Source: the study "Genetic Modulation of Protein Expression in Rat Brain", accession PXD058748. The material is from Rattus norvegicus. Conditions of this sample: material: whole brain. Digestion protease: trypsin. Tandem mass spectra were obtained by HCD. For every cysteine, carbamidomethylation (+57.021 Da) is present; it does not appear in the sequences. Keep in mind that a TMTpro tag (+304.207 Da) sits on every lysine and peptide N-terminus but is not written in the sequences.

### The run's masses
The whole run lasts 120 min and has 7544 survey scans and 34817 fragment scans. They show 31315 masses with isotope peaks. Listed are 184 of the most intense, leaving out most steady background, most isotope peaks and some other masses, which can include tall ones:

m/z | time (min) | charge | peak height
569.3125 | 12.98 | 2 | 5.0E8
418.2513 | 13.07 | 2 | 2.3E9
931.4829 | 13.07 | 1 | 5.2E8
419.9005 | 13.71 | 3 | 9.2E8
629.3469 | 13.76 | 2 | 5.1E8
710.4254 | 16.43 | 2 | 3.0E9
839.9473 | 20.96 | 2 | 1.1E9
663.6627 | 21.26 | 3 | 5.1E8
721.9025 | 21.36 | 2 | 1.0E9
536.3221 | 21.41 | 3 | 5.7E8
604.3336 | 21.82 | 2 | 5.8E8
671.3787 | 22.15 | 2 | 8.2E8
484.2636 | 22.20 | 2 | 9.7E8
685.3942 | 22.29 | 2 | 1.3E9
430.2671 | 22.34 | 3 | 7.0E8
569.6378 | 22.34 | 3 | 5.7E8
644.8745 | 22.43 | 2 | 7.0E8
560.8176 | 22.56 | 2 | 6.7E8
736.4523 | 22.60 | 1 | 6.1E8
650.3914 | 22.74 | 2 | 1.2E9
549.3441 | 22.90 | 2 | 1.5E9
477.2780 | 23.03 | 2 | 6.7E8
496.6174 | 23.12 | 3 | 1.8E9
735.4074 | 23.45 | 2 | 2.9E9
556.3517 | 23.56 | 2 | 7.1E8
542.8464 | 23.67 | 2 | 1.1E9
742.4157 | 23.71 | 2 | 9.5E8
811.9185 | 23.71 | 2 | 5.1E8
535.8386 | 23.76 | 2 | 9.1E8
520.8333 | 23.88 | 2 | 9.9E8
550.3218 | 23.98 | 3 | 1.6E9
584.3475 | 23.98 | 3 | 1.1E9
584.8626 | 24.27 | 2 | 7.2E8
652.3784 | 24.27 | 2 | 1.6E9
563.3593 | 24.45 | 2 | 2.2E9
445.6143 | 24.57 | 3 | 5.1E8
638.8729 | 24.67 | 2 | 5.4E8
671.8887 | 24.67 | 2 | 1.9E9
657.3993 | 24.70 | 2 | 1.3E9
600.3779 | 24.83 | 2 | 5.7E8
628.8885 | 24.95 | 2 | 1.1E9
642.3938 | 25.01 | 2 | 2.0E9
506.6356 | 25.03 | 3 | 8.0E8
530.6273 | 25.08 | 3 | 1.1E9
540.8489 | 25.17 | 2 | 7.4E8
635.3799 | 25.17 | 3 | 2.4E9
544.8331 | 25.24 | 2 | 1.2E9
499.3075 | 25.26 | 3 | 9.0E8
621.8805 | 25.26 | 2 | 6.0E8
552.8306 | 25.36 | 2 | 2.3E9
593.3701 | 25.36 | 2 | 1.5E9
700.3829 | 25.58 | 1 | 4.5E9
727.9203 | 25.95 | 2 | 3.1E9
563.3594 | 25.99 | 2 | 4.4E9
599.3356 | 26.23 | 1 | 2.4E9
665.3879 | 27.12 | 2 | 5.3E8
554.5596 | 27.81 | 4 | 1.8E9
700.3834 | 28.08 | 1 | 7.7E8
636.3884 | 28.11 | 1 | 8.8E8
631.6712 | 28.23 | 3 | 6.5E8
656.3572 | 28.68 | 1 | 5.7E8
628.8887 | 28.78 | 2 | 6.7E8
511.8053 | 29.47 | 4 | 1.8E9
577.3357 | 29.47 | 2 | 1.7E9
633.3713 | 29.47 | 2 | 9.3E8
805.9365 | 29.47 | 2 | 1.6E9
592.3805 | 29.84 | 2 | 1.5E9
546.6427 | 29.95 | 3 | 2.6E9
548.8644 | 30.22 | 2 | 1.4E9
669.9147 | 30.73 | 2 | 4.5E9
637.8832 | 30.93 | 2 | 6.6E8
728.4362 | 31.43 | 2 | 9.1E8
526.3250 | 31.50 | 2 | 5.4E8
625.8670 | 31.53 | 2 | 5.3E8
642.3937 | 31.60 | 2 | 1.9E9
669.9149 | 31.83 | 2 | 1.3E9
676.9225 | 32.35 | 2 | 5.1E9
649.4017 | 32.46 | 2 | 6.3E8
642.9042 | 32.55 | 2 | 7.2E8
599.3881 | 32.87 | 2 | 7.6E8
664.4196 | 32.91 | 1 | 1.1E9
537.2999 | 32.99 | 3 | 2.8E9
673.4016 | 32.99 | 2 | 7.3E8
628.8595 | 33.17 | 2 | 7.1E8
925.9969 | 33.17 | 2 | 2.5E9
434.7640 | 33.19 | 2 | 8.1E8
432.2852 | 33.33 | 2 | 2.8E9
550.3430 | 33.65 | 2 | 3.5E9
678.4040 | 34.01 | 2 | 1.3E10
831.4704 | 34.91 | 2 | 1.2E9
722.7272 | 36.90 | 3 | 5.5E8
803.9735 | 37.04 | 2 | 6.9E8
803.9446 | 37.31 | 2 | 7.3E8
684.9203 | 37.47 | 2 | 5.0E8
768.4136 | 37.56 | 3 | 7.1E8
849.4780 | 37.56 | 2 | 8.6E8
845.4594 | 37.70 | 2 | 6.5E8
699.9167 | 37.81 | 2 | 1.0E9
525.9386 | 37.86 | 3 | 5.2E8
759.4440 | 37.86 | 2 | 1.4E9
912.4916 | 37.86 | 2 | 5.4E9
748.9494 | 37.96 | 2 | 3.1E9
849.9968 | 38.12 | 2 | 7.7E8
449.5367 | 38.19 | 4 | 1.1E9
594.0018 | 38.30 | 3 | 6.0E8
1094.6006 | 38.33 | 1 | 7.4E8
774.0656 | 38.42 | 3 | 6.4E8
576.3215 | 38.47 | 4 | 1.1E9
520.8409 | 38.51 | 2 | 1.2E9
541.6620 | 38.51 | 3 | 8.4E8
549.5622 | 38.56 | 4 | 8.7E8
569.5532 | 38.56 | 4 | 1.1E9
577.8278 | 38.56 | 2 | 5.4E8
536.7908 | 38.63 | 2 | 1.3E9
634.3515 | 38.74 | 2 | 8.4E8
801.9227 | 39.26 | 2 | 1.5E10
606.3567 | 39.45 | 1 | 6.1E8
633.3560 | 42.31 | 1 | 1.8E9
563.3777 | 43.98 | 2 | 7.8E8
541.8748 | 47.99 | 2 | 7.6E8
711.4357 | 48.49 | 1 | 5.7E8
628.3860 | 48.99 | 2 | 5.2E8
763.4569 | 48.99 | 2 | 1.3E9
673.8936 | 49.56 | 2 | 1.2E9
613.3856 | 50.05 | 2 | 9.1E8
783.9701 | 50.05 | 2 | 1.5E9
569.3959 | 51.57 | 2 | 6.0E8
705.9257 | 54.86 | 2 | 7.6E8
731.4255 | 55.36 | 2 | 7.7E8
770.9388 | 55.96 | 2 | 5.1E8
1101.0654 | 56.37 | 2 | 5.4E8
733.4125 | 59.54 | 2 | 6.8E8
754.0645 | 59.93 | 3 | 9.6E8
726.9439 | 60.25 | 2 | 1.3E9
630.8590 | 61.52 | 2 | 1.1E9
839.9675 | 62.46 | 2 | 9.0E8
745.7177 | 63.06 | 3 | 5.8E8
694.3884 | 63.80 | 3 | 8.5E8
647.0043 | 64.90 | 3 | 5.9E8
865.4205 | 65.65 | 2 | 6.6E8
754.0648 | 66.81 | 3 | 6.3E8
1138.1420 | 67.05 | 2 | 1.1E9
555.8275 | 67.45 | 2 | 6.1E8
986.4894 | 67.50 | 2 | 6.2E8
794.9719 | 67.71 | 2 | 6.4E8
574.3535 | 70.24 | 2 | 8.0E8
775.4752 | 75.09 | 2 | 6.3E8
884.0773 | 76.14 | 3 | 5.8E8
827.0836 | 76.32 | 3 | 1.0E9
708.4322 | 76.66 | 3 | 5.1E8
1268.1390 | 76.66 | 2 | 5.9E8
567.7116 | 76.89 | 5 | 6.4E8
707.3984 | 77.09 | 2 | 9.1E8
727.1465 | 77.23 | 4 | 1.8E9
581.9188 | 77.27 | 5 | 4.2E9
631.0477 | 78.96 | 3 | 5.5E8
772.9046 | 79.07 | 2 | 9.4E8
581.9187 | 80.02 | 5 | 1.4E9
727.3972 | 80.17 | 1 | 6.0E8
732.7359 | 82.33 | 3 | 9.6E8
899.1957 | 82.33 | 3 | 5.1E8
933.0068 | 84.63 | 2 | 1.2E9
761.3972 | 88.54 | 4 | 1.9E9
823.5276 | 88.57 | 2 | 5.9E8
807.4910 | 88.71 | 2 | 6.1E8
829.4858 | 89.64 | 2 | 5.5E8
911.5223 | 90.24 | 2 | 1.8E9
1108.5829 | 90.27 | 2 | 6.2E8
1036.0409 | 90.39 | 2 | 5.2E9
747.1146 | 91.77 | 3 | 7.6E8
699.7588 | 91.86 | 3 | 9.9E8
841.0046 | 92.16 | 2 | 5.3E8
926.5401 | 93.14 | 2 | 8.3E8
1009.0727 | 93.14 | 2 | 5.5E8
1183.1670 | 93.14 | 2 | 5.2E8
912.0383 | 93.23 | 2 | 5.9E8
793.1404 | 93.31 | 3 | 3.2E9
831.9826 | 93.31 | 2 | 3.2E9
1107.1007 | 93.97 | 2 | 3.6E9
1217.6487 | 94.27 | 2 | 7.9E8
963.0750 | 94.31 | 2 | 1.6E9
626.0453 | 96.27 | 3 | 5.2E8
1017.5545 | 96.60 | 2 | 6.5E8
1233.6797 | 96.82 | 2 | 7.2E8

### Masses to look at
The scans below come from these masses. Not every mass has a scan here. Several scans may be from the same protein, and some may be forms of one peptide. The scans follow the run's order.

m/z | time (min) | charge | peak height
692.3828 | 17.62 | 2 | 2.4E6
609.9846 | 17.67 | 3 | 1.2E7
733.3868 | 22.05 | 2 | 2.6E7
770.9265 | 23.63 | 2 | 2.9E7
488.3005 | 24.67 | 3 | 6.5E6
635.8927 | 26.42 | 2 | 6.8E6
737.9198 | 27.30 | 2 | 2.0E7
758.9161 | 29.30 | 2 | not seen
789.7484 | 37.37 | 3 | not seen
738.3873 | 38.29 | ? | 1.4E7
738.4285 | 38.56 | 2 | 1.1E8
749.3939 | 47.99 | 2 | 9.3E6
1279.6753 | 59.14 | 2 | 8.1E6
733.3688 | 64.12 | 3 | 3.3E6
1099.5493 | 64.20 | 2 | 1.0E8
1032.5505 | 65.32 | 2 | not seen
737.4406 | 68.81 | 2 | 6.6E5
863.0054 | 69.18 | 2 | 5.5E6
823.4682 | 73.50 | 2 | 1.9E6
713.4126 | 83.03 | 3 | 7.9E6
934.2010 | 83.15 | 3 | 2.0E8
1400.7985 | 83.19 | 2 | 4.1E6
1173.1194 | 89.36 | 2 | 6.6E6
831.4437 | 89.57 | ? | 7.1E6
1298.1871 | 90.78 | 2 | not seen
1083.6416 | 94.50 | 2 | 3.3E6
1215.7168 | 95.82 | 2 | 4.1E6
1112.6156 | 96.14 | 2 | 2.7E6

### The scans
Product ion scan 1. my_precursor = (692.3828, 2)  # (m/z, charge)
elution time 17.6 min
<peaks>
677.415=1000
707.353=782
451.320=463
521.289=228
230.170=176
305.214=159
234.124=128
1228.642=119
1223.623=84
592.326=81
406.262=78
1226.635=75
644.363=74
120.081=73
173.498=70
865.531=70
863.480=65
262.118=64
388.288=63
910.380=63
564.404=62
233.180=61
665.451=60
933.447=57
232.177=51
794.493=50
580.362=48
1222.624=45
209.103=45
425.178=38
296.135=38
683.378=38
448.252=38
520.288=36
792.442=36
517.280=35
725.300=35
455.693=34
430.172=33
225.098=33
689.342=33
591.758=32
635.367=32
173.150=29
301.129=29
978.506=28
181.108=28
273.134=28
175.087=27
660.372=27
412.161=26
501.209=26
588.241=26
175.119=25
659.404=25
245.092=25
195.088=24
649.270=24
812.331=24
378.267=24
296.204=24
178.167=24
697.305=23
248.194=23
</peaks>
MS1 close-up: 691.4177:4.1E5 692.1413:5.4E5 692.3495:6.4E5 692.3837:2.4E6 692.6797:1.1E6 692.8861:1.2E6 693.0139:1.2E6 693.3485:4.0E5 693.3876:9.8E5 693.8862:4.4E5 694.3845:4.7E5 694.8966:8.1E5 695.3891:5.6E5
Fragment annotation: 451.32 (y1 +K) | 580.36 (y2 +E) | 677.42 (y3 +P) | 792.44 (y4 +D) | 863.48 (y5 +A) | 978.51 (y6 +D) | 406.26 (b1 +T) | 521.29 (b2 +D) | 592.33 (b3 +A) | 707.35 (b4 +D) | 933.45 (b6 +PE) | 659.40 (y3-H2O) | 689.34 (b4-H2O) | 378.27 (a1) | 683.38 (parent-H2O++) | 305.21 (intact tag)
Top hit: TDADPEK, probability 99%
Protein: Translation initiation factor IF-2, mitochondrial (Mtif2, A0ABZ3NN93)

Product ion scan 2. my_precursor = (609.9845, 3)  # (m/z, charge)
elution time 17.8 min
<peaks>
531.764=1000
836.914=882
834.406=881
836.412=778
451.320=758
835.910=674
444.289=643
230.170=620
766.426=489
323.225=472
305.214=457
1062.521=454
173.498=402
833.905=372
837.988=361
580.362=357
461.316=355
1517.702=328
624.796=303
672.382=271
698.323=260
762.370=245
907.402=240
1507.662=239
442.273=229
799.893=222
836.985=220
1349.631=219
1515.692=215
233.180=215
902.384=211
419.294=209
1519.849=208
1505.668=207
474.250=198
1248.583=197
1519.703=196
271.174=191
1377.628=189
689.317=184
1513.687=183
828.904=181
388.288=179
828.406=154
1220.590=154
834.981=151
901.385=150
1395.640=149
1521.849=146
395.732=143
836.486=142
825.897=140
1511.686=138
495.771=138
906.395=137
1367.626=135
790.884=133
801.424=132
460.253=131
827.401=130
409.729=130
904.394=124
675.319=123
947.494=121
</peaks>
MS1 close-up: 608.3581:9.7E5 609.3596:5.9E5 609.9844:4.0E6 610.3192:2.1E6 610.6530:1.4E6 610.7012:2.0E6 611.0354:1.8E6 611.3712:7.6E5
Fragment annotation: 451.32 (y1 +K) | 580.36 (y2 +E) | 766.43 (y4 +GE) | 1367.63 (y9) | 461.32 (b1 +R) | 409.73 (b4++ +PME) | 947.49 (b5 +E) | 474.25 (b5++) | 1062.52 (b6 +D) | 531.76 (b6++) | 1248.58 (b8 +GE) | 624.80 (b8++) | 1377.63 (b9 +E) | 689.32 (b9++) | 1349.63 (y9-H2O) | 675.32 (y9-H2O++) | 271.17 (b2-NH3++) | 672.38 (b3-NH3) | 801.42 (b4-NH3) | 1220.59 (a8) | 305.21 (intact tag)
Top hit: RPMEEDGEEK, probability 99%
Protein: Interleukin enhancer-binding factor 3 (Ilf3, Q9JIL3)

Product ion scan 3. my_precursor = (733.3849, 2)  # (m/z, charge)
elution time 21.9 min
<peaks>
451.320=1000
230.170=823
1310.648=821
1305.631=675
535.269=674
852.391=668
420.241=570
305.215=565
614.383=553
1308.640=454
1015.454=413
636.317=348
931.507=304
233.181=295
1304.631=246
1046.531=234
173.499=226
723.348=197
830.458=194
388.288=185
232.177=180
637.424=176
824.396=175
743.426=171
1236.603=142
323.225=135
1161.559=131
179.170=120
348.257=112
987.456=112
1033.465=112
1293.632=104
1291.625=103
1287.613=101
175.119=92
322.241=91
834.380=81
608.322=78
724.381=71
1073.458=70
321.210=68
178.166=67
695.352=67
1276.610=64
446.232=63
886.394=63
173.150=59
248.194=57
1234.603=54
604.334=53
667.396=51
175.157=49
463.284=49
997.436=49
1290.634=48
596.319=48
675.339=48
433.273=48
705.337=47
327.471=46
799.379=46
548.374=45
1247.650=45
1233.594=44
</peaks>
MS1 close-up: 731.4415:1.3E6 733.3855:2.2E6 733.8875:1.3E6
Fragment annotation: 451.32 (y1 +K) | 614.38 (y2 +Y) | 743.43 (y3 +E) | 830.46 (y4 +S) | 931.51 (y5 +T) | 1046.53 (y6 +D) | 420.24 (b1 +D) | 535.27 (b2 +D) | 636.32 (b3 +T) | 723.35 (b4 +S) | 852.39 (b5 +E) | 1015.45 (b6 +Y) | 705.34 (b4-H2O) | 834.38 (b5-H2O) | 997.44 (b6-H2O) | 608.32 (a3) | 695.35 (a4) | 824.40 (a5) | 987.46 (a6) | 724.38 (parent-H2O++) | 305.22 (intact tag)
Top hit: DDTSEYK, probability 99%
Protein: Son of sevenless homolog 1 (Drosophila) (Sos1, A6H9Q3)

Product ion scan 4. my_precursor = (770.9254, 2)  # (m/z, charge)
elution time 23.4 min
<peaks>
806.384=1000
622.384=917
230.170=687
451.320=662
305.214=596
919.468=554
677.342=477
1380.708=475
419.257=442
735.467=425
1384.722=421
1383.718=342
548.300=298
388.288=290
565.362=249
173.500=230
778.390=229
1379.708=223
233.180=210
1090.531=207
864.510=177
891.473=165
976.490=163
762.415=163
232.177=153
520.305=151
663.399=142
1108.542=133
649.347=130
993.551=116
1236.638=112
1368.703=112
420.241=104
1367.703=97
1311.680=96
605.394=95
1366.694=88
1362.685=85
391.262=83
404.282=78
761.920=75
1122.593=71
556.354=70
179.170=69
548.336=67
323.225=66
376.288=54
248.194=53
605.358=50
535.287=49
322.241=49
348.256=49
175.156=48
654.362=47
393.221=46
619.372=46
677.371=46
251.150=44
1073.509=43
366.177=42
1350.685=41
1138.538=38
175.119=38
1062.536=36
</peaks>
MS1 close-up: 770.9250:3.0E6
Fragment annotation: 451.32 (y1 +K) | 565.36 (y2 +N) | 622.38 (y3 +G) | 735.47 (y4 +I) | 864.51 (y5 +E) | 993.55 (y6 +E) | 1122.59 (y7 +E) | 419.26 (b1 +N) | 548.30 (b2 +E) | 677.34 (b3 +E) | 806.38 (b4 +E) | 919.47 (b5 +I) | 976.49 (b6 +G) | 1090.53 (b7 +N) | 548.34 (y2-NH3) | 605.36 (y3-NH3) | 1073.51 (b7-NH3) | 391.26 (a1) | 520.31 (a2) | 649.35 (a3) | 778.39 (a4) | 891.47 (a5) | 1062.54 (a7) | 761.92 (parent-H2O++) | 762.42 (parent-NH3++) | 305.21 (intact tag)
Top hit: NEEEIGNK, probability 99%
Protein: RUN and FYVE domain containing 2 (Rufy2, A0A0G2K4D6)

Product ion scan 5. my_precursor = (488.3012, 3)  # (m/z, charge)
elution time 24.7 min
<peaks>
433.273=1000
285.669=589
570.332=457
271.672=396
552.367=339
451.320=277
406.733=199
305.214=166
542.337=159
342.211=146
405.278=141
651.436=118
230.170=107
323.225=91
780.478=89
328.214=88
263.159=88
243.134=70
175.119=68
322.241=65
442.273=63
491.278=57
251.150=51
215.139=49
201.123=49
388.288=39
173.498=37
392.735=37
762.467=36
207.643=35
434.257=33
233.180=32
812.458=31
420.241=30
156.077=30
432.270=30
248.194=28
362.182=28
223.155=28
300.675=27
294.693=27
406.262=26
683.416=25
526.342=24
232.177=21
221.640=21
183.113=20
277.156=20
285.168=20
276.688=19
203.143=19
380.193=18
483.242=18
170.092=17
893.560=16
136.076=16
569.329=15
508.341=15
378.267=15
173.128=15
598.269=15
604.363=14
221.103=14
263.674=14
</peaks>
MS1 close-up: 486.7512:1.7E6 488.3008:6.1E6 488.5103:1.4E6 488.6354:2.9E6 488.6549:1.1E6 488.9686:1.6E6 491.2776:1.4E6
Fragment annotation: 451.32 (y1 +K) | 552.37 (y2 +T) | 276.69 (y2++) | 651.44 (y3 +V) | 780.48 (y4 +E) | 893.56 (y5 +L) | 433.27 (b1 +Q) | 570.33 (b2 +H) | 285.67 (b2++) | 683.42 (b3 +L) | 342.21 (b3++) | 812.46 (b4 +E) | 406.73 (b4++) | 762.47 (y4-H2O) | 277.16 (b2-NH3++) | 405.28 (a1) | 542.34 (a2) | 173.13 (internal-VT-CO) | 183.11 (internal-VT-H2O) | 201.12 (internal-VT) | 215.14 (internal-LE-CO) | 223.16 (internal-HL-CO) | 243.13 (internal-LE) | 251.15 (internal-HL) | 362.18 (internal-HLE-H2O) | 380.19 (internal-HLE) | 305.21 (intact tag)
Top hit: QHLEVTK, probability 99%
Protein: RUN and FYVE domain containing 2 (Rufy2, A0A0G2K4D6)

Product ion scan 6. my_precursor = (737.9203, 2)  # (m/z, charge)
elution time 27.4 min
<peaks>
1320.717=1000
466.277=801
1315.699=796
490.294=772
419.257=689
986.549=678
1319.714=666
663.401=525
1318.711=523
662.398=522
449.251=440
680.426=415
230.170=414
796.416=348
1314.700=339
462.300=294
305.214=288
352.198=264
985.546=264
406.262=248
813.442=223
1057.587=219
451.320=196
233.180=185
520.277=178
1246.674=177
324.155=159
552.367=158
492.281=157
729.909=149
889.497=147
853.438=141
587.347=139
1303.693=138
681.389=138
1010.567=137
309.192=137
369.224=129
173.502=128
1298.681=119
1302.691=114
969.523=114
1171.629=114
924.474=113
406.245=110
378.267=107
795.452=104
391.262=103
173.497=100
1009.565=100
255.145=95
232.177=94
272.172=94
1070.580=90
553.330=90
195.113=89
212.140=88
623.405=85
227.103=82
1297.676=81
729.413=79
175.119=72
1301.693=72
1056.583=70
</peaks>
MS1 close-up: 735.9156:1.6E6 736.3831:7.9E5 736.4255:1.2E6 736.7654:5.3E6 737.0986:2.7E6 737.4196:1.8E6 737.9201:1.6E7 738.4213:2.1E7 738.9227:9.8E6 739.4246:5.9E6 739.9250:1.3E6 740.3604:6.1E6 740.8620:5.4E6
Fragment annotation: 175.12 (y1 +R) | 272.17 (y2 +P) | 369.22 (y3 +P) | 466.28 (y4 +P) | 662.40 (y6 +PV) | 985.55 (y9 +PPE) | 1056.58 (y10 +A) | 419.26 (b1 +N) | 490.29 (b2 +A) | 587.35 (b3 +P) | 813.44 (b5 +PE) | 1009.57 (b7 +PV) | 255.15 (y2-NH3) | 352.20 (y3-NH3) | 449.25 (y4-NH3) | 520.28 (y10-NH3++) | 796.42 (b5-NH3) | 391.26 (a1) | 462.30 (a2) | 729.41 (parent-NH3++) | 324.16 (internal-PPE) | 305.21 (intact tag)
Top hit: NAPPEPVPPPR, probability 99%
Protein: Neurosecretory protein VGF (Vgf, P20156)
Likely also present: TFQDGATK/2 at m/z 738.42, with 451.32 (y1) | 552.37 (y2) | 553.33 (b2) | 623.41 (y3) | 680.43 (y4) | 681.39 (b3) | 795.45 (y5) | 853.44 (b5) | 924.47 (b6) | 1070.58 (y7)

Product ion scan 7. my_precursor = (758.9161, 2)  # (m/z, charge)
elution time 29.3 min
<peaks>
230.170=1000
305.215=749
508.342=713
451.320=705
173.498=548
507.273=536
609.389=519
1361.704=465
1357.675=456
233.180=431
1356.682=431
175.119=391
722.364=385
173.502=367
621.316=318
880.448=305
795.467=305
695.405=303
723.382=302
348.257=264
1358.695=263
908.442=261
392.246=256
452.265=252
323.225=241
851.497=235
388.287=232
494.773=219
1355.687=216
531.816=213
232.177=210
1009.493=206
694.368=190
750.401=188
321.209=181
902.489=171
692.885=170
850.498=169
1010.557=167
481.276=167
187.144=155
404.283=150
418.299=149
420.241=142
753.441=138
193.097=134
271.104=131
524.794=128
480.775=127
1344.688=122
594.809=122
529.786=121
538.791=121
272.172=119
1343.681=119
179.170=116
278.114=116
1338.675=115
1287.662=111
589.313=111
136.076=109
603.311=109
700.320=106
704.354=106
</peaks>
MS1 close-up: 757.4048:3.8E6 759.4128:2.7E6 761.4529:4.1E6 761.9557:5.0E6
Fragment annotation: 451.32 (y1 +K) | 508.34 (y2 +G) | 609.39 (y3 +T) | 795.47 (y4 +W) | 1010.56 (y6 +NT) | 392.25 (b1 +S) | 507.27 (b2 +D) | 621.32 (b3 +N) | 722.36 (b4 +T) | 908.44 (b5 +W) | 1009.49 (b6 +T) | 603.31 (b3-H2O) | 704.35 (b4-H2O) | 694.37 (a4) | 880.45 (a5) | 750.40 (parent-NH3++) | 305.22 (intact tag)
Top hit: SDNTWTGK, probability 99%
Protein: CUB and sushi domain-containing protein 3 (Csmd3, A0A8I6A4X5)

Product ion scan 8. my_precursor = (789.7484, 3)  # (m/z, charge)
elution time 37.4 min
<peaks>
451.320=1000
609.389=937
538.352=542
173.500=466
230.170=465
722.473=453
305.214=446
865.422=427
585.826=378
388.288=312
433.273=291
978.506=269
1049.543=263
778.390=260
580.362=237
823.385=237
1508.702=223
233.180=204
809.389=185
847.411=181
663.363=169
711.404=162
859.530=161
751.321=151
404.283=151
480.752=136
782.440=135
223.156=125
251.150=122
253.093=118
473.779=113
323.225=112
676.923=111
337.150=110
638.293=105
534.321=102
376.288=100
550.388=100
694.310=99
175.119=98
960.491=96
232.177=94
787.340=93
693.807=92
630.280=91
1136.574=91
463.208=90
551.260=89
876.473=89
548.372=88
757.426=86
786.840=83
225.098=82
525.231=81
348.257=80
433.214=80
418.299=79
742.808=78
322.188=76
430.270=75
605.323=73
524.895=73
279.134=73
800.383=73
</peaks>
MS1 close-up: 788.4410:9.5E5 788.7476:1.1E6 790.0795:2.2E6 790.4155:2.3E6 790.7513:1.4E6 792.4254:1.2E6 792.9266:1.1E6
Fragment annotation: 451.32 (y1 +K) | 538.35 (y2 +S) | 609.39 (y3 +A) | 722.47 (y4 +L) | 859.53 (y5 +H) | 430.27 (y5++) | 433.27 (b1 +Q) | 534.32 (b2 +T) | 663.36 (b3 +E) | 778.39 (b4 +D) | 865.42 (b5 +S) | 978.51 (b6 +L) | 1049.54 (b7 +A) | 1136.57 (b8 +S) | 1508.70 (b11 +EQD) | 823.39 (b12++ +H) | 847.41 (b5-H2O) | 960.49 (b6-H2O) | 223.16 (internal-HL-CO) | 225.10 (internal-DH-CO) | 251.15 (internal-HL) | 253.09 (internal-DH) | 322.19 (internal-HLA) | 305.21 (intact tag)
Top hit: QTEDSLASEQDHLASK, probability 99%
Protein: Kinectin 1 (Ktn1, A0A8I6A4W2)

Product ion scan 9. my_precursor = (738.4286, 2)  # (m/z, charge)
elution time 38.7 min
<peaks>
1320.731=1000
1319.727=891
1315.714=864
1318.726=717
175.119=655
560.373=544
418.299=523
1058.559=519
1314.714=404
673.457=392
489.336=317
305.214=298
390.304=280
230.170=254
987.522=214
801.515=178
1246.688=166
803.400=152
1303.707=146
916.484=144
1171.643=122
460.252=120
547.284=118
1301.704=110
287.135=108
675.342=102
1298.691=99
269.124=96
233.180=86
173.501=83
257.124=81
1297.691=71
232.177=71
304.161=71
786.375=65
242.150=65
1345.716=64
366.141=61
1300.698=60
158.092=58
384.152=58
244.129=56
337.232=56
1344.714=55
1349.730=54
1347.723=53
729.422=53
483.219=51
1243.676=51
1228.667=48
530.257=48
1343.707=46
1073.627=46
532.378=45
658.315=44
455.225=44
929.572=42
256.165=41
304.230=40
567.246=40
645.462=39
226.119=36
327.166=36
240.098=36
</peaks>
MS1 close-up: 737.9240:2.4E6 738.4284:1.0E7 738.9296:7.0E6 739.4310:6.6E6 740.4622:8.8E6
Fragment annotation: 175.12 (y1 +R) | 304.16 (y2 +E) | 460.25 (y4 +GV) | 547.28 (y5 +S) | 675.34 (y6 +Q) | 803.40 (y7 +Q) | 916.48 (y8 +I) | 987.52 (y9 +A) | 1058.56 (y10 +A) | 418.30 (b1 +L) | 489.34 (b2 +A) | 560.37 (b3 +A) | 673.46 (b4 +I) | 801.52 (b5 +Q) | 929.57 (b6 +Q) | 1073.63 (b8 +SG) | 158.09 (y1-NH3) | 287.14 (y2-NH3) | 530.26 (y5-NH3) | 658.32 (y6-NH3) | 786.38 (y7-NH3) | 390.30 (a1) | 532.38 (a3) | 645.46 (a4) | 729.42 (parent-H2O++) | 226.12 (internal-SGV-H2O) | 242.15 (internal-IQ) | 244.13 (internal-SGV) | 256.17 (internal-AAI) | 257.12 (internal-QQ) | 305.21 (intact tag)
Top hit: LAAIQQSGVER, probability 99%
Protein: Proteasome subunit beta type-6 (Psmb6, P28073)

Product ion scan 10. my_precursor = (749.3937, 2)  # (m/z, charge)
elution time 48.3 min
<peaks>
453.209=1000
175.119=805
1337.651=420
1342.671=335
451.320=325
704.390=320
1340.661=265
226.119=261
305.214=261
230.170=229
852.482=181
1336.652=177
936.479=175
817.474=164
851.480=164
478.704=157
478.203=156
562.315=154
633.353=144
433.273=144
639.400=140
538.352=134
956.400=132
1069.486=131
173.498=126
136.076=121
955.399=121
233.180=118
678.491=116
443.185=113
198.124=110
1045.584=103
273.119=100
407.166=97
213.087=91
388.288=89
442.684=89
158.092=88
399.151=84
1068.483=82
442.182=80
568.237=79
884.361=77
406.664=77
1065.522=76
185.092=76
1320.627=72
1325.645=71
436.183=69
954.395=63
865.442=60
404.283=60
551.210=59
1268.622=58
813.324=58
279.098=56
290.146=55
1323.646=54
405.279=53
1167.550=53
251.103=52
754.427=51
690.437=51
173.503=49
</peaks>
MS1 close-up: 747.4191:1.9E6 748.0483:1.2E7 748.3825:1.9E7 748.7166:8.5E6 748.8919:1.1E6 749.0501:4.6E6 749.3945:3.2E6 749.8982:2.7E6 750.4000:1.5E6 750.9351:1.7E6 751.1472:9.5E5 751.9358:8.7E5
Fragment annotation: 175.12 (y1 +R) | 290.15 (y2 +D) | 453.21 (y3 +Y) | 568.24 (y4 +D) | 865.44 (y7 +AIL) | 936.48 (y8 +A) | 1065.52 (y9 +E) | 433.27 (b1 +Q) | 562.32 (b2 +E) | 633.35 (b3 +A) | 704.39 (b4 +A) | 817.47 (b5 +I) | 1045.58 (b7 +LD) | 158.09 (y1-NH3) | 273.12 (y2-NH3) | 436.18 (y3-NH3) | 551.21 (y4-NH3) | 405.28 (a1) | 136.08 (imm. Y) | 305.21 (intact tag)
Top hit: QEAAILDYDR, probability 99%
Protein: Laminin subunit gamma-1 (Lamc1, F1MAA7)

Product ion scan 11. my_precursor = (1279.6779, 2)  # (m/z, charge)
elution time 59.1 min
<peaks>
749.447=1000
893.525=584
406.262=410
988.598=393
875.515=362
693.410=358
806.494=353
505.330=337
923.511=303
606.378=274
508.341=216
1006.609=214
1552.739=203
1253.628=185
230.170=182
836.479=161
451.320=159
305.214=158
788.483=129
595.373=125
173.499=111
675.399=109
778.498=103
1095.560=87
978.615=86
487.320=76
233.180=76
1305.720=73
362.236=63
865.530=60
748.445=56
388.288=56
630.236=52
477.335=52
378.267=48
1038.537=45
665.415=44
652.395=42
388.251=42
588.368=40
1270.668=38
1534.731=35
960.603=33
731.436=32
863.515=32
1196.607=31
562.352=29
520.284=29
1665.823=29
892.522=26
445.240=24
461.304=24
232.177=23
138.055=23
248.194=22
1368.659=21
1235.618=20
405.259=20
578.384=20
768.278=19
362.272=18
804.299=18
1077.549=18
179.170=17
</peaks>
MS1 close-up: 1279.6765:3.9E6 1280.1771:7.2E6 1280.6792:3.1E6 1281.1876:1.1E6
Fragment annotation: 451.32 (y1 +K) | 508.34 (y2 +G) | 595.37 (y3 +S) | 652.40 (y4 +G) | 749.45 (y5 +P) | 836.48 (y6 +S) | 923.51 (y7 +S) | 1038.54 (y8 +D) | 1095.56 (y9 +G) | 1196.61 (y10 +T) | 1253.63 (y11 +G) | 1368.66 (y12 +D) | 1552.74 (y14 +PS) | 1665.82 (y15 +L) | 406.26 (b1 +T) | 505.33 (b2 +V) | 606.38 (b3 +T) | 693.41 (b4 +S) | 806.49 (b5 +L) | 893.53 (b6 +S) | 1006.61 (b7 +L) | 1305.72 (b10 +PSD) | 731.44 (y5-H2O) | 1077.55 (y9-H2O) | 1235.62 (y11-H2O) | 1534.73 (y14-H2O) | 487.32 (b2-H2O) | 588.37 (b3-H2O) | 675.40 (b4-H2O) | 788.48 (b5-H2O) | 875.52 (b6-H2O) | 988.60 (b7-H2O) | 378.27 (a1) | 477.34 (a2) | 578.38 (a3) | 665.42 (a4) | 778.50 (a5) | 865.53 (a6) | 978.62 (a7) | 1270.67 (parent-H2O++) | 305.21 (intact tag)
Top hit: TVTSLSLPSDGTGDSSPGSGK, probability 99%
Protein: GPRIN family member 3 (Gprin3, A0ABK0LZG4)

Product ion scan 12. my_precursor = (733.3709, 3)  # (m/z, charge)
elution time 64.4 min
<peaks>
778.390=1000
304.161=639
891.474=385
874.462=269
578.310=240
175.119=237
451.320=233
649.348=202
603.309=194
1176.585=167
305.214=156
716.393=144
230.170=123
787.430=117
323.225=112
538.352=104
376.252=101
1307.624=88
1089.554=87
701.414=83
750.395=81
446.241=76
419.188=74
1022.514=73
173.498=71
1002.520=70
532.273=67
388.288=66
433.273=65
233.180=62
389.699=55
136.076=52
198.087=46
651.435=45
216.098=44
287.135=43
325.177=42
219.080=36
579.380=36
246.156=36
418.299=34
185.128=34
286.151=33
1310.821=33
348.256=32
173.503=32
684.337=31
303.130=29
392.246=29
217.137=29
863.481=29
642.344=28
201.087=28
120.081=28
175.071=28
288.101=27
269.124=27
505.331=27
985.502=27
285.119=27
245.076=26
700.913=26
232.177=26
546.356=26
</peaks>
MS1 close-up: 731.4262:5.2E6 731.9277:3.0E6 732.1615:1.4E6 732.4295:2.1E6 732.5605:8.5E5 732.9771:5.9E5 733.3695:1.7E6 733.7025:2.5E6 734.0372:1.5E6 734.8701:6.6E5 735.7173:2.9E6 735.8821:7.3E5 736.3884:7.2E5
Fragment annotation: 175.12 (y1 +R) | 304.16 (y2 +E) | 419.19 (y3 +D) | 532.27 (y4 +L) | 603.31 (y5 +A) | 716.39 (y6 +L) | 787.43 (y7 +A) | 874.46 (y8 +S) | 1002.52 (y9 +Q) | 1089.55 (y10 +S) | 1176.59 (y11 +S) | 1307.62 (y12 +M) | 376.25 (b1 +A) | 578.31 (b3 +SD) | 649.35 (b4 +A) | 778.39 (b5 +E) | 891.47 (b6 +I) | 1022.51 (b7 +M) | 286.15 (y2-H2O) | 287.14 (y2-NH3) | 985.50 (y9-NH3) | 348.26 (a1) | 750.40 (a5) | 863.48 (a6) | 175.07 (internal-SS) | 185.13 (internal-AL) | 198.09 (internal-SQ-H2O) | 201.09 (internal-AE) | 216.10 (internal-SQ) | 219.08 (internal-MS) | 245.08 (internal-DE) | 285.12 (internal-SSQ-H2O) | 303.13 (internal-SSQ) | 305.21 (intact tag)
Top hit: ASDAEIMSSQSALALDER, probability 99%
Protein: Microtubule-associated protein 1B (Map1b, P15205)

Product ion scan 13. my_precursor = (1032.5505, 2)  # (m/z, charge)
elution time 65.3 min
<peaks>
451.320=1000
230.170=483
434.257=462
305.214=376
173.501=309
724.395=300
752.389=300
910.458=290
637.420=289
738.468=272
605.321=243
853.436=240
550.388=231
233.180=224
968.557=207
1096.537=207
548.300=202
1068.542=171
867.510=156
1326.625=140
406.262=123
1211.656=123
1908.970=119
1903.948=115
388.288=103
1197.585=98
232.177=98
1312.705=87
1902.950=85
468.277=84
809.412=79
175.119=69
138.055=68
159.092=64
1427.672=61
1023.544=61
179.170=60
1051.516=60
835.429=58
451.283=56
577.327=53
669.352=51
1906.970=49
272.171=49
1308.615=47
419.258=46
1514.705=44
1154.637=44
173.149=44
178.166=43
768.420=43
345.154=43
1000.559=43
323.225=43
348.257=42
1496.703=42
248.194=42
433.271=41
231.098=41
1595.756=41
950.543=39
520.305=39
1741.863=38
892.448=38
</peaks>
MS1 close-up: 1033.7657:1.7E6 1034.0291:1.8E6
Fragment annotation: 451.32 (y1 +K) | 550.39 (y2 +V) | 637.42 (y3 +S) | 738.47 (y4 +T) | 867.51 (y5 +E) | 968.56 (y6 +T) | 1154.64 (y7 +W) | 1211.66 (y8 +G) | 1312.71 (y9 +T) | 434.26 (b1 +E) | 548.30 (b2 +N) | 605.32 (b3 +G) | 752.39 (b4 +F) | 853.44 (b5 +T) | 910.46 (b6 +G) | 1096.54 (b7 +W) | 1197.59 (b8 +T) | 1326.63 (b9 +E) | 1427.67 (b10 +T) | 1514.71 (b11 +S) | 950.54 (y6-H2O) | 835.43 (b5-H2O) | 892.45 (b6-H2O) | 1308.62 (b9-H2O) | 1496.70 (b11-H2O) | 1595.76 (b12-H2O) | 406.26 (a1) | 520.31 (a2) | 577.33 (a3) | 724.40 (a4) | 1068.54 (a7) | 1023.54 (parent-H2O++) | 231.10 (internal-TE) | 345.15 (internal-TGW) | 159.09 (imm. W) | 305.21 (intact tag)
Top hit: ENGFTGWTETSVK, probability 99%
Protein: Ras-related protein Rab-7L1 (Rab29, Q63481)

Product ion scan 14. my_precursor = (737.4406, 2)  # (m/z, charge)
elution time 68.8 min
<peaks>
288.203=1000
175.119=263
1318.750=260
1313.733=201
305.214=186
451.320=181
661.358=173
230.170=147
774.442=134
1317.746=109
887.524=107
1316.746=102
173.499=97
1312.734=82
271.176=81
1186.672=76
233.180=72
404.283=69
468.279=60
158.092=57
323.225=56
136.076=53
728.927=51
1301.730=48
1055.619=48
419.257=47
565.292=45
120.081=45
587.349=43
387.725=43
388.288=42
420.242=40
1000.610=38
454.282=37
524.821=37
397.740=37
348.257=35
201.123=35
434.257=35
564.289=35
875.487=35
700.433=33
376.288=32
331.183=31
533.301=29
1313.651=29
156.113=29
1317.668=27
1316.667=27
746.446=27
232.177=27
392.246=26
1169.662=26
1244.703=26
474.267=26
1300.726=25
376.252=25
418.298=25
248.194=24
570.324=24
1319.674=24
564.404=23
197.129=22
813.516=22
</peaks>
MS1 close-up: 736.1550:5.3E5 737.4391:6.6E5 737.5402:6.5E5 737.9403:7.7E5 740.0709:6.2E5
Fragment annotation: 175.12 (y1 +R) | 288.20 (y2 +L) | 474.27 (y4 +AD) | 587.35 (y5 +I) | 700.43 (y6 +L) | 813.52 (y7 +I) | 1055.62 (y10 +GGQ) | 419.26 (b1 +N) | 533.30 (b3 +GG) | 661.36 (b4 +Q) | 774.44 (b5 +I) | 887.52 (b6 +L) | 1000.61 (b7 +I) | 1186.67 (b9 +AD) | 158.09 (y1-NH3) | 271.18 (y2-NH3) | 570.32 (y5-NH3) | 746.45 (a5) | 728.93 (parent-NH3++) | 305.21 (intact tag)
Top hit: NGGQILIADLR, probability 99%
Protein: Protein SEC13 homolog (Sec13, Q5XFW8)

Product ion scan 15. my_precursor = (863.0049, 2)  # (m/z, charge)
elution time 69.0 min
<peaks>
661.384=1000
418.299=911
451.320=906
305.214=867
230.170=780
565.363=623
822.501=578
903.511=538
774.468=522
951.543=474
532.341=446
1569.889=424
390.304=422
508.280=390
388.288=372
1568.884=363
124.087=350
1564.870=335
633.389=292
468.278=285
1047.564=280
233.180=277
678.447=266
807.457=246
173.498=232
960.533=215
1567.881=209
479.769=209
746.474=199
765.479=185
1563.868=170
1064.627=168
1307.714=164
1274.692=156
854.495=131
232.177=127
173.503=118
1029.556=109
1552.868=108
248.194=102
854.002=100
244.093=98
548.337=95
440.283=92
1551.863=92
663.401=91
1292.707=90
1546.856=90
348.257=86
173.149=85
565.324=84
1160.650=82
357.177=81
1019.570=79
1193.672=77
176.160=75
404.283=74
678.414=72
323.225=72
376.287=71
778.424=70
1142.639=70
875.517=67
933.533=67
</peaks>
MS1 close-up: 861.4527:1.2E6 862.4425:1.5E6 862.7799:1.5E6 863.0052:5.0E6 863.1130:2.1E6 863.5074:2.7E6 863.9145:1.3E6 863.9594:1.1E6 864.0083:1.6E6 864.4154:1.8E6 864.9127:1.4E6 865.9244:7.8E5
Fragment annotation: 451.32 (y1 +K) | 565.36 (y2 +N) | 678.45 (y3 +L) | 765.48 (y4 +S) | 822.50 (y5 +G) | 951.54 (y6 +E) | 1064.63 (y7 +I) | 1193.67 (y8 +E) | 1307.71 (y9 +N) | 418.30 (b1 +L) | 532.34 (b2 +N) | 661.38 (b3 +E) | 774.47 (b4 +I) | 903.51 (b5 +E) | 960.53 (b6 +G) | 1047.56 (b7 +S) | 1160.65 (b8 +L) | 1274.69 (b9 +N) | 548.34 (y2-NH3) | 933.53 (y6-H2O) | 1029.56 (b7-H2O) | 1142.64 (b8-H2O) | 390.30 (a1) | 633.39 (a3) | 746.47 (a4) | 875.52 (a5) | 1019.57 (a7) | 854.00 (parent-H2O++) | 854.50 (parent-NH3++) | 244.09 (internal-NE) | 357.18 (internal-NEI) | 305.21 (intact tag)
Top hit: LNEIEGSLNK, probability 99%
Protein: Laminin subunit gamma-1 (Lamc1, F1MAA7)

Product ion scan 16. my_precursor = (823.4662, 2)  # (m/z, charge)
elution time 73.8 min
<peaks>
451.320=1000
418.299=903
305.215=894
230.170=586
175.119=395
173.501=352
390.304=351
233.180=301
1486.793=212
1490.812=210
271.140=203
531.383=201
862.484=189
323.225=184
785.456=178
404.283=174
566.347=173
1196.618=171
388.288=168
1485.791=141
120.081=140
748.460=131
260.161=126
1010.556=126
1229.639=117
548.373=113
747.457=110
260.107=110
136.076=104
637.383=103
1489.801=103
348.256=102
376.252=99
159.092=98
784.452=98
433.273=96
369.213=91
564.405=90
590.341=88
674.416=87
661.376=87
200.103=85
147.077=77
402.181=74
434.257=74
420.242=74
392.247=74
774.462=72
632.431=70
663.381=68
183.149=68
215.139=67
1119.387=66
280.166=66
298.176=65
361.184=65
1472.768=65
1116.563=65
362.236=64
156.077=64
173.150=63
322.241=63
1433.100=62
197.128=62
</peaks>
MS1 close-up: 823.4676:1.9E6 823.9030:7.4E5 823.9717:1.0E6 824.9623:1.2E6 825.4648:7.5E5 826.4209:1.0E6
Fragment annotation: 451.32 (y1 +K) | 566.35 (y2 +D) | 637.38 (y3 +A) | 784.45 (y4 +F) | 418.30 (b1 +I) | 531.38 (b2 +L) | 632.43 (b3 +T) | 747.46 (b4 +D) | 862.48 (b5 +D) | 390.30 (a1) | 120.08 (imm. F) | 305.22 (intact tag)
Top hit: ILTDDFADK, probability 99%
Protein: Histone-lysine N-methyltransferase SETDB1 (Setdb1, D4A081)

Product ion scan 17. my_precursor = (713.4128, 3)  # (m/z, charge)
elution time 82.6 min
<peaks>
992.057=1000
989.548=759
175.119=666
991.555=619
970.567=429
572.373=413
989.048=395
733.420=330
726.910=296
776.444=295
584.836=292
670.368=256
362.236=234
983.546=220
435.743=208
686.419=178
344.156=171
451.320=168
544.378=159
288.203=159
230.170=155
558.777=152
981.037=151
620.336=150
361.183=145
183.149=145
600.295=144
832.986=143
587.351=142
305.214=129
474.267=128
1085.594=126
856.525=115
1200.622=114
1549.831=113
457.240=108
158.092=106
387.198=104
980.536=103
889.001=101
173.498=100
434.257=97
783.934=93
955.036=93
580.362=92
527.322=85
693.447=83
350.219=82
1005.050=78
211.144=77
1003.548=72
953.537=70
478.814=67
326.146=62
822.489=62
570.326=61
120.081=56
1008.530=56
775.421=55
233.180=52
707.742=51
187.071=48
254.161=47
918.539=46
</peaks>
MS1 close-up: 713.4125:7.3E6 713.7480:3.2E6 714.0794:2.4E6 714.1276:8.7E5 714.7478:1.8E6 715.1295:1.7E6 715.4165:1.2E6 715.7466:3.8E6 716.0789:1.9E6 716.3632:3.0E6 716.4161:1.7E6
Fragment annotation: 175.12 (y1 +R) | 361.18 (y3 +GE) | 474.27 (y4 +L) | 587.35 (y5 +L) | 686.42 (y6 +V) | 856.53 (y8 +GI) | 970.57 (y9 +N) | 1085.59 (y10 +D) | 1200.62 (y11 +D) | 783.93 (y14++ +PLR) | 889.00 (y16++ +PL) | 362.24 (b1 +G) | 572.37 (b3 +PL) | 527.32 (b7++) | 584.84 (b8++ +D) | 670.37 (b10++ +NG) | 726.91 (b11++ +I) | 776.44 (b12++ +V) | 832.99 (b13++ +L) | 158.09 (y1-NH3) | 344.16 (y3-NH3) | 457.24 (y4-NH3) | 570.33 (y5-NH3) | 953.54 (y9-NH3) | 1549.83 (y14-NH3) | 775.42 (y14-NH3++) | 544.38 (a3) | 707.74 (parent-NH3+++) | 183.15 (internal-PL-CO) | 187.07 (internal-GE) | 211.14 (internal-PL) | 305.21 (intact tag)
Top hit: GPLPLRDDNGIVLLGER, probability 99%
Protein: Serine/threonine-protein kinase mTOR (Mtor, P42346)

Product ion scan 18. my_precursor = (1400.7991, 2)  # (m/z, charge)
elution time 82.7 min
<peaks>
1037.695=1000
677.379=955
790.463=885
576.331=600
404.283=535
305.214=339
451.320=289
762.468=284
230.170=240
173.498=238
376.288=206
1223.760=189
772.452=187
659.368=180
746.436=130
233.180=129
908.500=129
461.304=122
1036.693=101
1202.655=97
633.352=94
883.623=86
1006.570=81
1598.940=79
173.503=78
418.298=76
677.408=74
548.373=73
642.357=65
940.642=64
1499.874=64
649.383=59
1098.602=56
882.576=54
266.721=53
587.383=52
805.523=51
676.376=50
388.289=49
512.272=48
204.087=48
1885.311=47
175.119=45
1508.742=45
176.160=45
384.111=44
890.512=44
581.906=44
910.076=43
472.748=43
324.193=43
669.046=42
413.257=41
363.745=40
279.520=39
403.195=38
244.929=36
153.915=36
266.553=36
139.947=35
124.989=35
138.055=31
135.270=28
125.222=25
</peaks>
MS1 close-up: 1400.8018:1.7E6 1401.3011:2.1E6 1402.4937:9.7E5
Fragment annotation: 451.32 (y1 +K) | 883.62 (y2 +K) | 940.64 (y3 +G) | 1037.70 (y4 +P) | 1223.76 (y6 +GE) | 1499.87 (y8 +FE) | 1598.94 (y9 +V) | 404.28 (b1 +V) | 461.30 (b2 +G) | 576.33 (b3 +D) | 677.38 (b4 +T) | 790.46 (b5 +I) | 1202.66 (b9) | 659.37 (b4-H2O) | 772.45 (b5-H2O) | 376.29 (a1) | 649.38 (a4) | 762.47 (a5) | 512.27 (internal-PSVEV) | 587.38 (internal-PGK) | 305.21 (intact tag)
Top hit: VGDTIPSVEVFEGEPGKK, probability 99%
Protein: Peroxiredoxin-5, mitochondrial (Prdx5, Q9R063)

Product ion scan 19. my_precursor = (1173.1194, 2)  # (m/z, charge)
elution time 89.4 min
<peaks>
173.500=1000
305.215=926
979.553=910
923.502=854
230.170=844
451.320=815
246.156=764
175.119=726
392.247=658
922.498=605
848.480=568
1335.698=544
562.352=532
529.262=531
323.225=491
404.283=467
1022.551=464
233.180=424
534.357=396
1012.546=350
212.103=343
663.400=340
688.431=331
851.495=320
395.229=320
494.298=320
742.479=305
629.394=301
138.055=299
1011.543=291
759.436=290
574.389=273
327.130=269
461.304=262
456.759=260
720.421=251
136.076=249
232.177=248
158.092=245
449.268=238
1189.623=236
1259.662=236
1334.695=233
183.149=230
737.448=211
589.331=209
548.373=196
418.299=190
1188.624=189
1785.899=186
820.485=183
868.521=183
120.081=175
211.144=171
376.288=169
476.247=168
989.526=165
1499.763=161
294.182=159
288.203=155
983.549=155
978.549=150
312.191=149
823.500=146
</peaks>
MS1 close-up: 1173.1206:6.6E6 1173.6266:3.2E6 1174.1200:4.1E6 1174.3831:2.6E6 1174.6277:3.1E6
Fragment annotation: 175.12 (y1 +R) | 246.16 (y2 +A) | 476.25 (y4 +TE) | 589.33 (y5 +L) | 759.44 (y7 +AV) | 922.50 (y8 +Y) | 1334.70 (y12) | 392.25 (b1 +S) | 449.27 (b2 +G) | 562.35 (b3 +L) | 663.40 (b4 +T) | 720.42 (b5 +G) | 848.48 (b6 +Q) | 1011.54 (b7 +Y) | 158.09 (y1-NH3) | 534.36 (a3) | 820.49 (a6) | 983.55 (a7) | 136.08 (imm. Y) | 305.22 (intact tag) | 1012.55 (b7 13C)
Top hit: SGLTGQYPLSDYAVLTEAR, probability 99%
Protein: Alpha-mannosidase (Man2a2, A0A0G2JWG1)

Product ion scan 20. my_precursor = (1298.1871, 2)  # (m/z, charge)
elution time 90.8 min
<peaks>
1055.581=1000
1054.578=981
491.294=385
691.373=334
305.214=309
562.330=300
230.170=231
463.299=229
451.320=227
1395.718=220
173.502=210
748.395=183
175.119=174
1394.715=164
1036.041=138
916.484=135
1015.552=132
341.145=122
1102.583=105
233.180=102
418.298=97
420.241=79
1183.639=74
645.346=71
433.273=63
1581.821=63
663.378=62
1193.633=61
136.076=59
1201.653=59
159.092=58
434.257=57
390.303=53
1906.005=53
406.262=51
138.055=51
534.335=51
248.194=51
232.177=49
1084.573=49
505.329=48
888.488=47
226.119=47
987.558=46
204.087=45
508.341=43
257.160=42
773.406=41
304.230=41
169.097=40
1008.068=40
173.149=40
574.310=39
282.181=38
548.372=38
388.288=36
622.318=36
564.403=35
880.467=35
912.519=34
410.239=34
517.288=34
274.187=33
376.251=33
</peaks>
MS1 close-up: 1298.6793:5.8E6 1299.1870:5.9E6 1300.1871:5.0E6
Fragment annotation: 175.12 (y1 +R) | 274.19 (y2 +V) | 517.29 (y4 +GW) | 574.31 (y5 +G) | 645.35 (y6 +A) | 773.41 (y7 +Q) | 1054.58 (y10 +PAL) | 1394.72 (y13 +PQD) | 491.29 (b1 +W) | 562.33 (b2 +A) | 691.37 (b3 +E) | 748.40 (b4 +G) | 916.48 (b6 +PA) | 1015.55 (b7 +V) | 1102.58 (b8 +S) | 1201.65 (b9 +V) | 257.16 (y2-NH3) | 1084.57 (b8-H2O) | 1183.64 (b9-H2O) | 463.30 (a1) | 534.34 (a2) | 663.38 (a3) | 888.49 (a6) | 987.56 (a7) | 169.10 (internal-PA) | 226.12 (internal-PQ) | 282.18 (internal-PAL) | 341.15 (internal-PQD) | 410.24 (internal-PALQ) | 622.32 (internal-PQDPAL) | 159.09 (imm. W) | 305.21 (intact tag) | 1055.58 (y10 13C) | 1395.72 (y13 13C)
Top hit: WAEGPAVSVPQDPALQAGGWVR, probability 99%
Protein: DENN domain-containing protein 11 (Dennd11, Q0PGW2)

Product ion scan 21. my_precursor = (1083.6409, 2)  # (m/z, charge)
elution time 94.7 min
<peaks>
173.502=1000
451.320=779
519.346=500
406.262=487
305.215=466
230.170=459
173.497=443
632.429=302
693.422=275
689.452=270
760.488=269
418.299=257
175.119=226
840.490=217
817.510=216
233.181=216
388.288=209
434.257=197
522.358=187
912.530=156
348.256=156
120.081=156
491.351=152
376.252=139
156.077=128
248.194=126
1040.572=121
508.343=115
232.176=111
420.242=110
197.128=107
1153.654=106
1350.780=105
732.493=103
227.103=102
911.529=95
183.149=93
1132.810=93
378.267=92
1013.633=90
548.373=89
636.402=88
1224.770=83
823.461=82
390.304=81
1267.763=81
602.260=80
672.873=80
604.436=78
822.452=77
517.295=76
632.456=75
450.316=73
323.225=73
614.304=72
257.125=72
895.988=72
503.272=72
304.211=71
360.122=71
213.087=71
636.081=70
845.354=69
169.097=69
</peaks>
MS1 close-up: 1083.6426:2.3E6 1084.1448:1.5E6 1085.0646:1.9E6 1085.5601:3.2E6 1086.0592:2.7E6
Fragment annotation: 451.32 (y1 +K) | 522.36 (y2 +A) | 636.40 (y3 +N) | 693.42 (y4 +G) | 840.49 (y5 +F) | 911.53 (y6 +A) | 1040.57 (y7 +E) | 1153.65 (y8 +L) | 406.26 (b1 +T) | 519.35 (b2 +I) | 632.43 (b3 +L) | 689.45 (b4 +G) | 760.49 (b5 +A) | 817.51 (b6 +G) | 1013.63 (b8 +PV) | 823.46 (y5-NH3) | 378.27 (a1) | 491.35 (a2) | 604.44 (a3) | 732.49 (a5) | 197.13 (internal-PV) | 120.08 (imm. F) | 305.22 (intact tag)
Top hit: TILGAGPVLEAFGNAK, probability 99%
Protein: Unconventional myosin-IXb (Myo9b, Q63358)

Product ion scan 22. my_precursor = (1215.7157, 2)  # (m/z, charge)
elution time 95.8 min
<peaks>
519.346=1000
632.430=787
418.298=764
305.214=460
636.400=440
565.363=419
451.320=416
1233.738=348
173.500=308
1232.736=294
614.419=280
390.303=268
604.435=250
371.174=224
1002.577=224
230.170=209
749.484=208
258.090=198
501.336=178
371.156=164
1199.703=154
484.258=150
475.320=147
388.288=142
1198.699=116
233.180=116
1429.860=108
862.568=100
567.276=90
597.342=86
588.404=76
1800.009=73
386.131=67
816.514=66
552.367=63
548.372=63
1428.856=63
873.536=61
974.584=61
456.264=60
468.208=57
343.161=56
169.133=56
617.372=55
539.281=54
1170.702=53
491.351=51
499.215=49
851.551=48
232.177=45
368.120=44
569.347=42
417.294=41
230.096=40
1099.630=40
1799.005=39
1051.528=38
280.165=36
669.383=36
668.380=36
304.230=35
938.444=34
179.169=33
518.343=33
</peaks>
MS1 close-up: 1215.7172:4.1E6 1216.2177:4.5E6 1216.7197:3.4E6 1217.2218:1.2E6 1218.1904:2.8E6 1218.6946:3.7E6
Fragment annotation: 451.32 (y1 +K) | 565.36 (y2 +N) | 636.40 (y3 +A) | 749.48 (y4 +L) | 862.57 (y5 +L) | 1232.74 (y8 +PCL) | 1428.86 (y10 +PV) | 1799.01 (y14) | 418.30 (b1 +L) | 519.35 (b2 +T) | 632.43 (b3 +L) | 816.51 (b5 +PS) | 873.54 (b6 +G) | 1002.58 (b7 +E) | 1099.63 (b8 +P) | 1198.70 (b9 +V) | 501.34 (b2-H2O) | 614.42 (b3-H2O) | 390.30 (a1) | 491.35 (a2) | 604.44 (a3) | 974.58 (a7) | 1170.70 (a9) | 230.10 (internal-PC-CO) | 258.09 (internal-PC) | 371.16 (internal-PSGE) | 371.17 (internal-PCL) | 468.21 (internal-PSGEP) | 484.26 (internal-PCLL) | 567.28 (internal-PSGEPV) | 597.34 (internal-PCLLL) | 668.38 (internal-PCLLLA) | 305.21 (intact tag) | 1199.70 (b9 13C) | 1233.74 (y8 13C) | 1429.86 (y10 13C) | 1800.01 (y14 13C)
Top hit: LTLPSGEPVPCLLLANK, probability 99%
Protein: Ras-related protein Rab-7L1 (Rab29, Q63481)

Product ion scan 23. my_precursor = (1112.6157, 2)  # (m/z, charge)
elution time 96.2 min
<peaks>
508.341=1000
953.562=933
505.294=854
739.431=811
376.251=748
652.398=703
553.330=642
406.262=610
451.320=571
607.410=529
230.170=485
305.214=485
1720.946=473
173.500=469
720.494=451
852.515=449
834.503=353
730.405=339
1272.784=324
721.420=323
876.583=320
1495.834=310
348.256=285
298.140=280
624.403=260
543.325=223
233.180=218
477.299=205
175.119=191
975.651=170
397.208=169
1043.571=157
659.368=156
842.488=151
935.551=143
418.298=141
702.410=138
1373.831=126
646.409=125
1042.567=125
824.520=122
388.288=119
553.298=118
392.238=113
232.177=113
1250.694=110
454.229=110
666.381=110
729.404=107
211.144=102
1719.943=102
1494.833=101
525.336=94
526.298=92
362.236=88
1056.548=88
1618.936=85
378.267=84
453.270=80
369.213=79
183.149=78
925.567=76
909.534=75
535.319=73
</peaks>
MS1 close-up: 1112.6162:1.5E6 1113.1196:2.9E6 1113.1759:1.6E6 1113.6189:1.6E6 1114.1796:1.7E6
Fragment annotation: 175.12 (y1 +R) | 543.33 (y5) | 729.40 (y6 +W) | 842.49 (y7 +L) | 1042.57 (y9 +AE) | 1494.83 (y13) | 1719.94 (y16 +PGA) | 376.25 (b1 +A) | 505.29 (b2 +E) | 659.37 (b4 +PG) | 730.41 (b5 +A) | 1495.83 (b12) | 526.30 (y5-NH3) | 348.26 (a1) | 477.30 (a2) | 702.41 (a5) | 369.21 (internal-PSLA) | 453.27 (internal-PLLE) | 305.21 (intact tag) | 1043.57 (y9 13C)
Top hit: AEPGAPLLEAELWPSLAR, probability 99%
Protein: Protein-glucosylgalactosylhydroxylysine glucosidase (Pgghg, A6HXL9)

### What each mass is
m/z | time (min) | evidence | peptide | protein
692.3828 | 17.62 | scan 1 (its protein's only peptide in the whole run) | TDADPEK | Mtif2 (rests on one peptide)
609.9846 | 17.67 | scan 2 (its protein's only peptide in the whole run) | RPMEEDGEEK | Ilf3 (rests on one peptide)
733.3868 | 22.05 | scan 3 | DDTSEYK | Sos1
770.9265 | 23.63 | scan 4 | NEEEIGNK | Rufy2
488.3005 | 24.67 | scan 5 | QHLEVTK | Rufy2
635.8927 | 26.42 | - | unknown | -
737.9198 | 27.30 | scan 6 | NAPPEPVPPPR | Vgf
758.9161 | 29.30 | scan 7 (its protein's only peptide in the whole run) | SDNTWTGK | Csmd3 (rests on one peptide)
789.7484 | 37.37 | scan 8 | QTEDSLASEQDHLASK | Ktn1
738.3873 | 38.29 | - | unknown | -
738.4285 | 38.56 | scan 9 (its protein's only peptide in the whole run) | LAAIQQSGVER | Psmb6 (rests on one peptide)
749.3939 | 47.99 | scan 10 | QEAAILDYDR | Lamc1
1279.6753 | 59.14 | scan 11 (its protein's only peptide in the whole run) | TVTSLSLPSDGTGDSSPGSGK | Gprin3 (rests on one peptide)
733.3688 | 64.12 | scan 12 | ASDAEIMSSQSALALDER | Map1b
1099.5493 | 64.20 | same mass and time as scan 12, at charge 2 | ASDAEIMSSQSALALDER | Map1b
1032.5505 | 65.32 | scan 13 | ENGFTGWTETSVK | Rab29
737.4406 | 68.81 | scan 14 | NGGQILIADLR | Sec13
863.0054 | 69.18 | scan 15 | LNEIEGSLNK | Lamc1
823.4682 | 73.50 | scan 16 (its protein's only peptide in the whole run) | ILTDDFADK | Setdb1 (rests on one peptide)
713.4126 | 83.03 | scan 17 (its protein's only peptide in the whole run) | GPLPLRDDNGIVLLGER | Mtor (rests on one peptide)
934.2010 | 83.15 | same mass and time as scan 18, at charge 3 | VGDTIPSVEVFEGEPGKK | Prdx5
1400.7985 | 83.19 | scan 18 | VGDTIPSVEVFEGEPGKK | Prdx5
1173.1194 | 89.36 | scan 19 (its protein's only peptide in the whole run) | SGLTGQYPLSDYAVLTEAR | Man2a2 (rests on one peptide)
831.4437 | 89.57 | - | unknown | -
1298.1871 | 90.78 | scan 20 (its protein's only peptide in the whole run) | WAEGPAVSVPQDPALQAGGWVR | Dennd11 (rests on one peptide)
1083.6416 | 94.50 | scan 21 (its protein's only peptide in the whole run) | TILGAGPVLEAFGNAK | Myo9b (rests on one peptide)
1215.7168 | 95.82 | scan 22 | LTLPSGEPVPCLLLANK | Rab29
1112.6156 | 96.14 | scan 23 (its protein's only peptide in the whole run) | AEPGAPLLEAELWPSLAR | Pgghg (rests on one peptide)

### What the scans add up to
- Scans 4 and 5: 2 peptides of RUN and FYVE domain containing 2 (Rufy2, A0A0G2K4D6). These scans cover residues 317-324 and 402-408 of its 723 residues.
- Scans 10 and 15: 2 peptides of Laminin subunit gamma-1 (Lamc1, F1MAA7). These scans cover residues 1533-1542 and 1566-1575 of its 1607 residues.
- Scans 13 and 22: 2 peptides of Ras-related protein Rab-7L1 (Rab29, Q63481). These scans cover residues 110-126 and 145-157 of its 204 residues.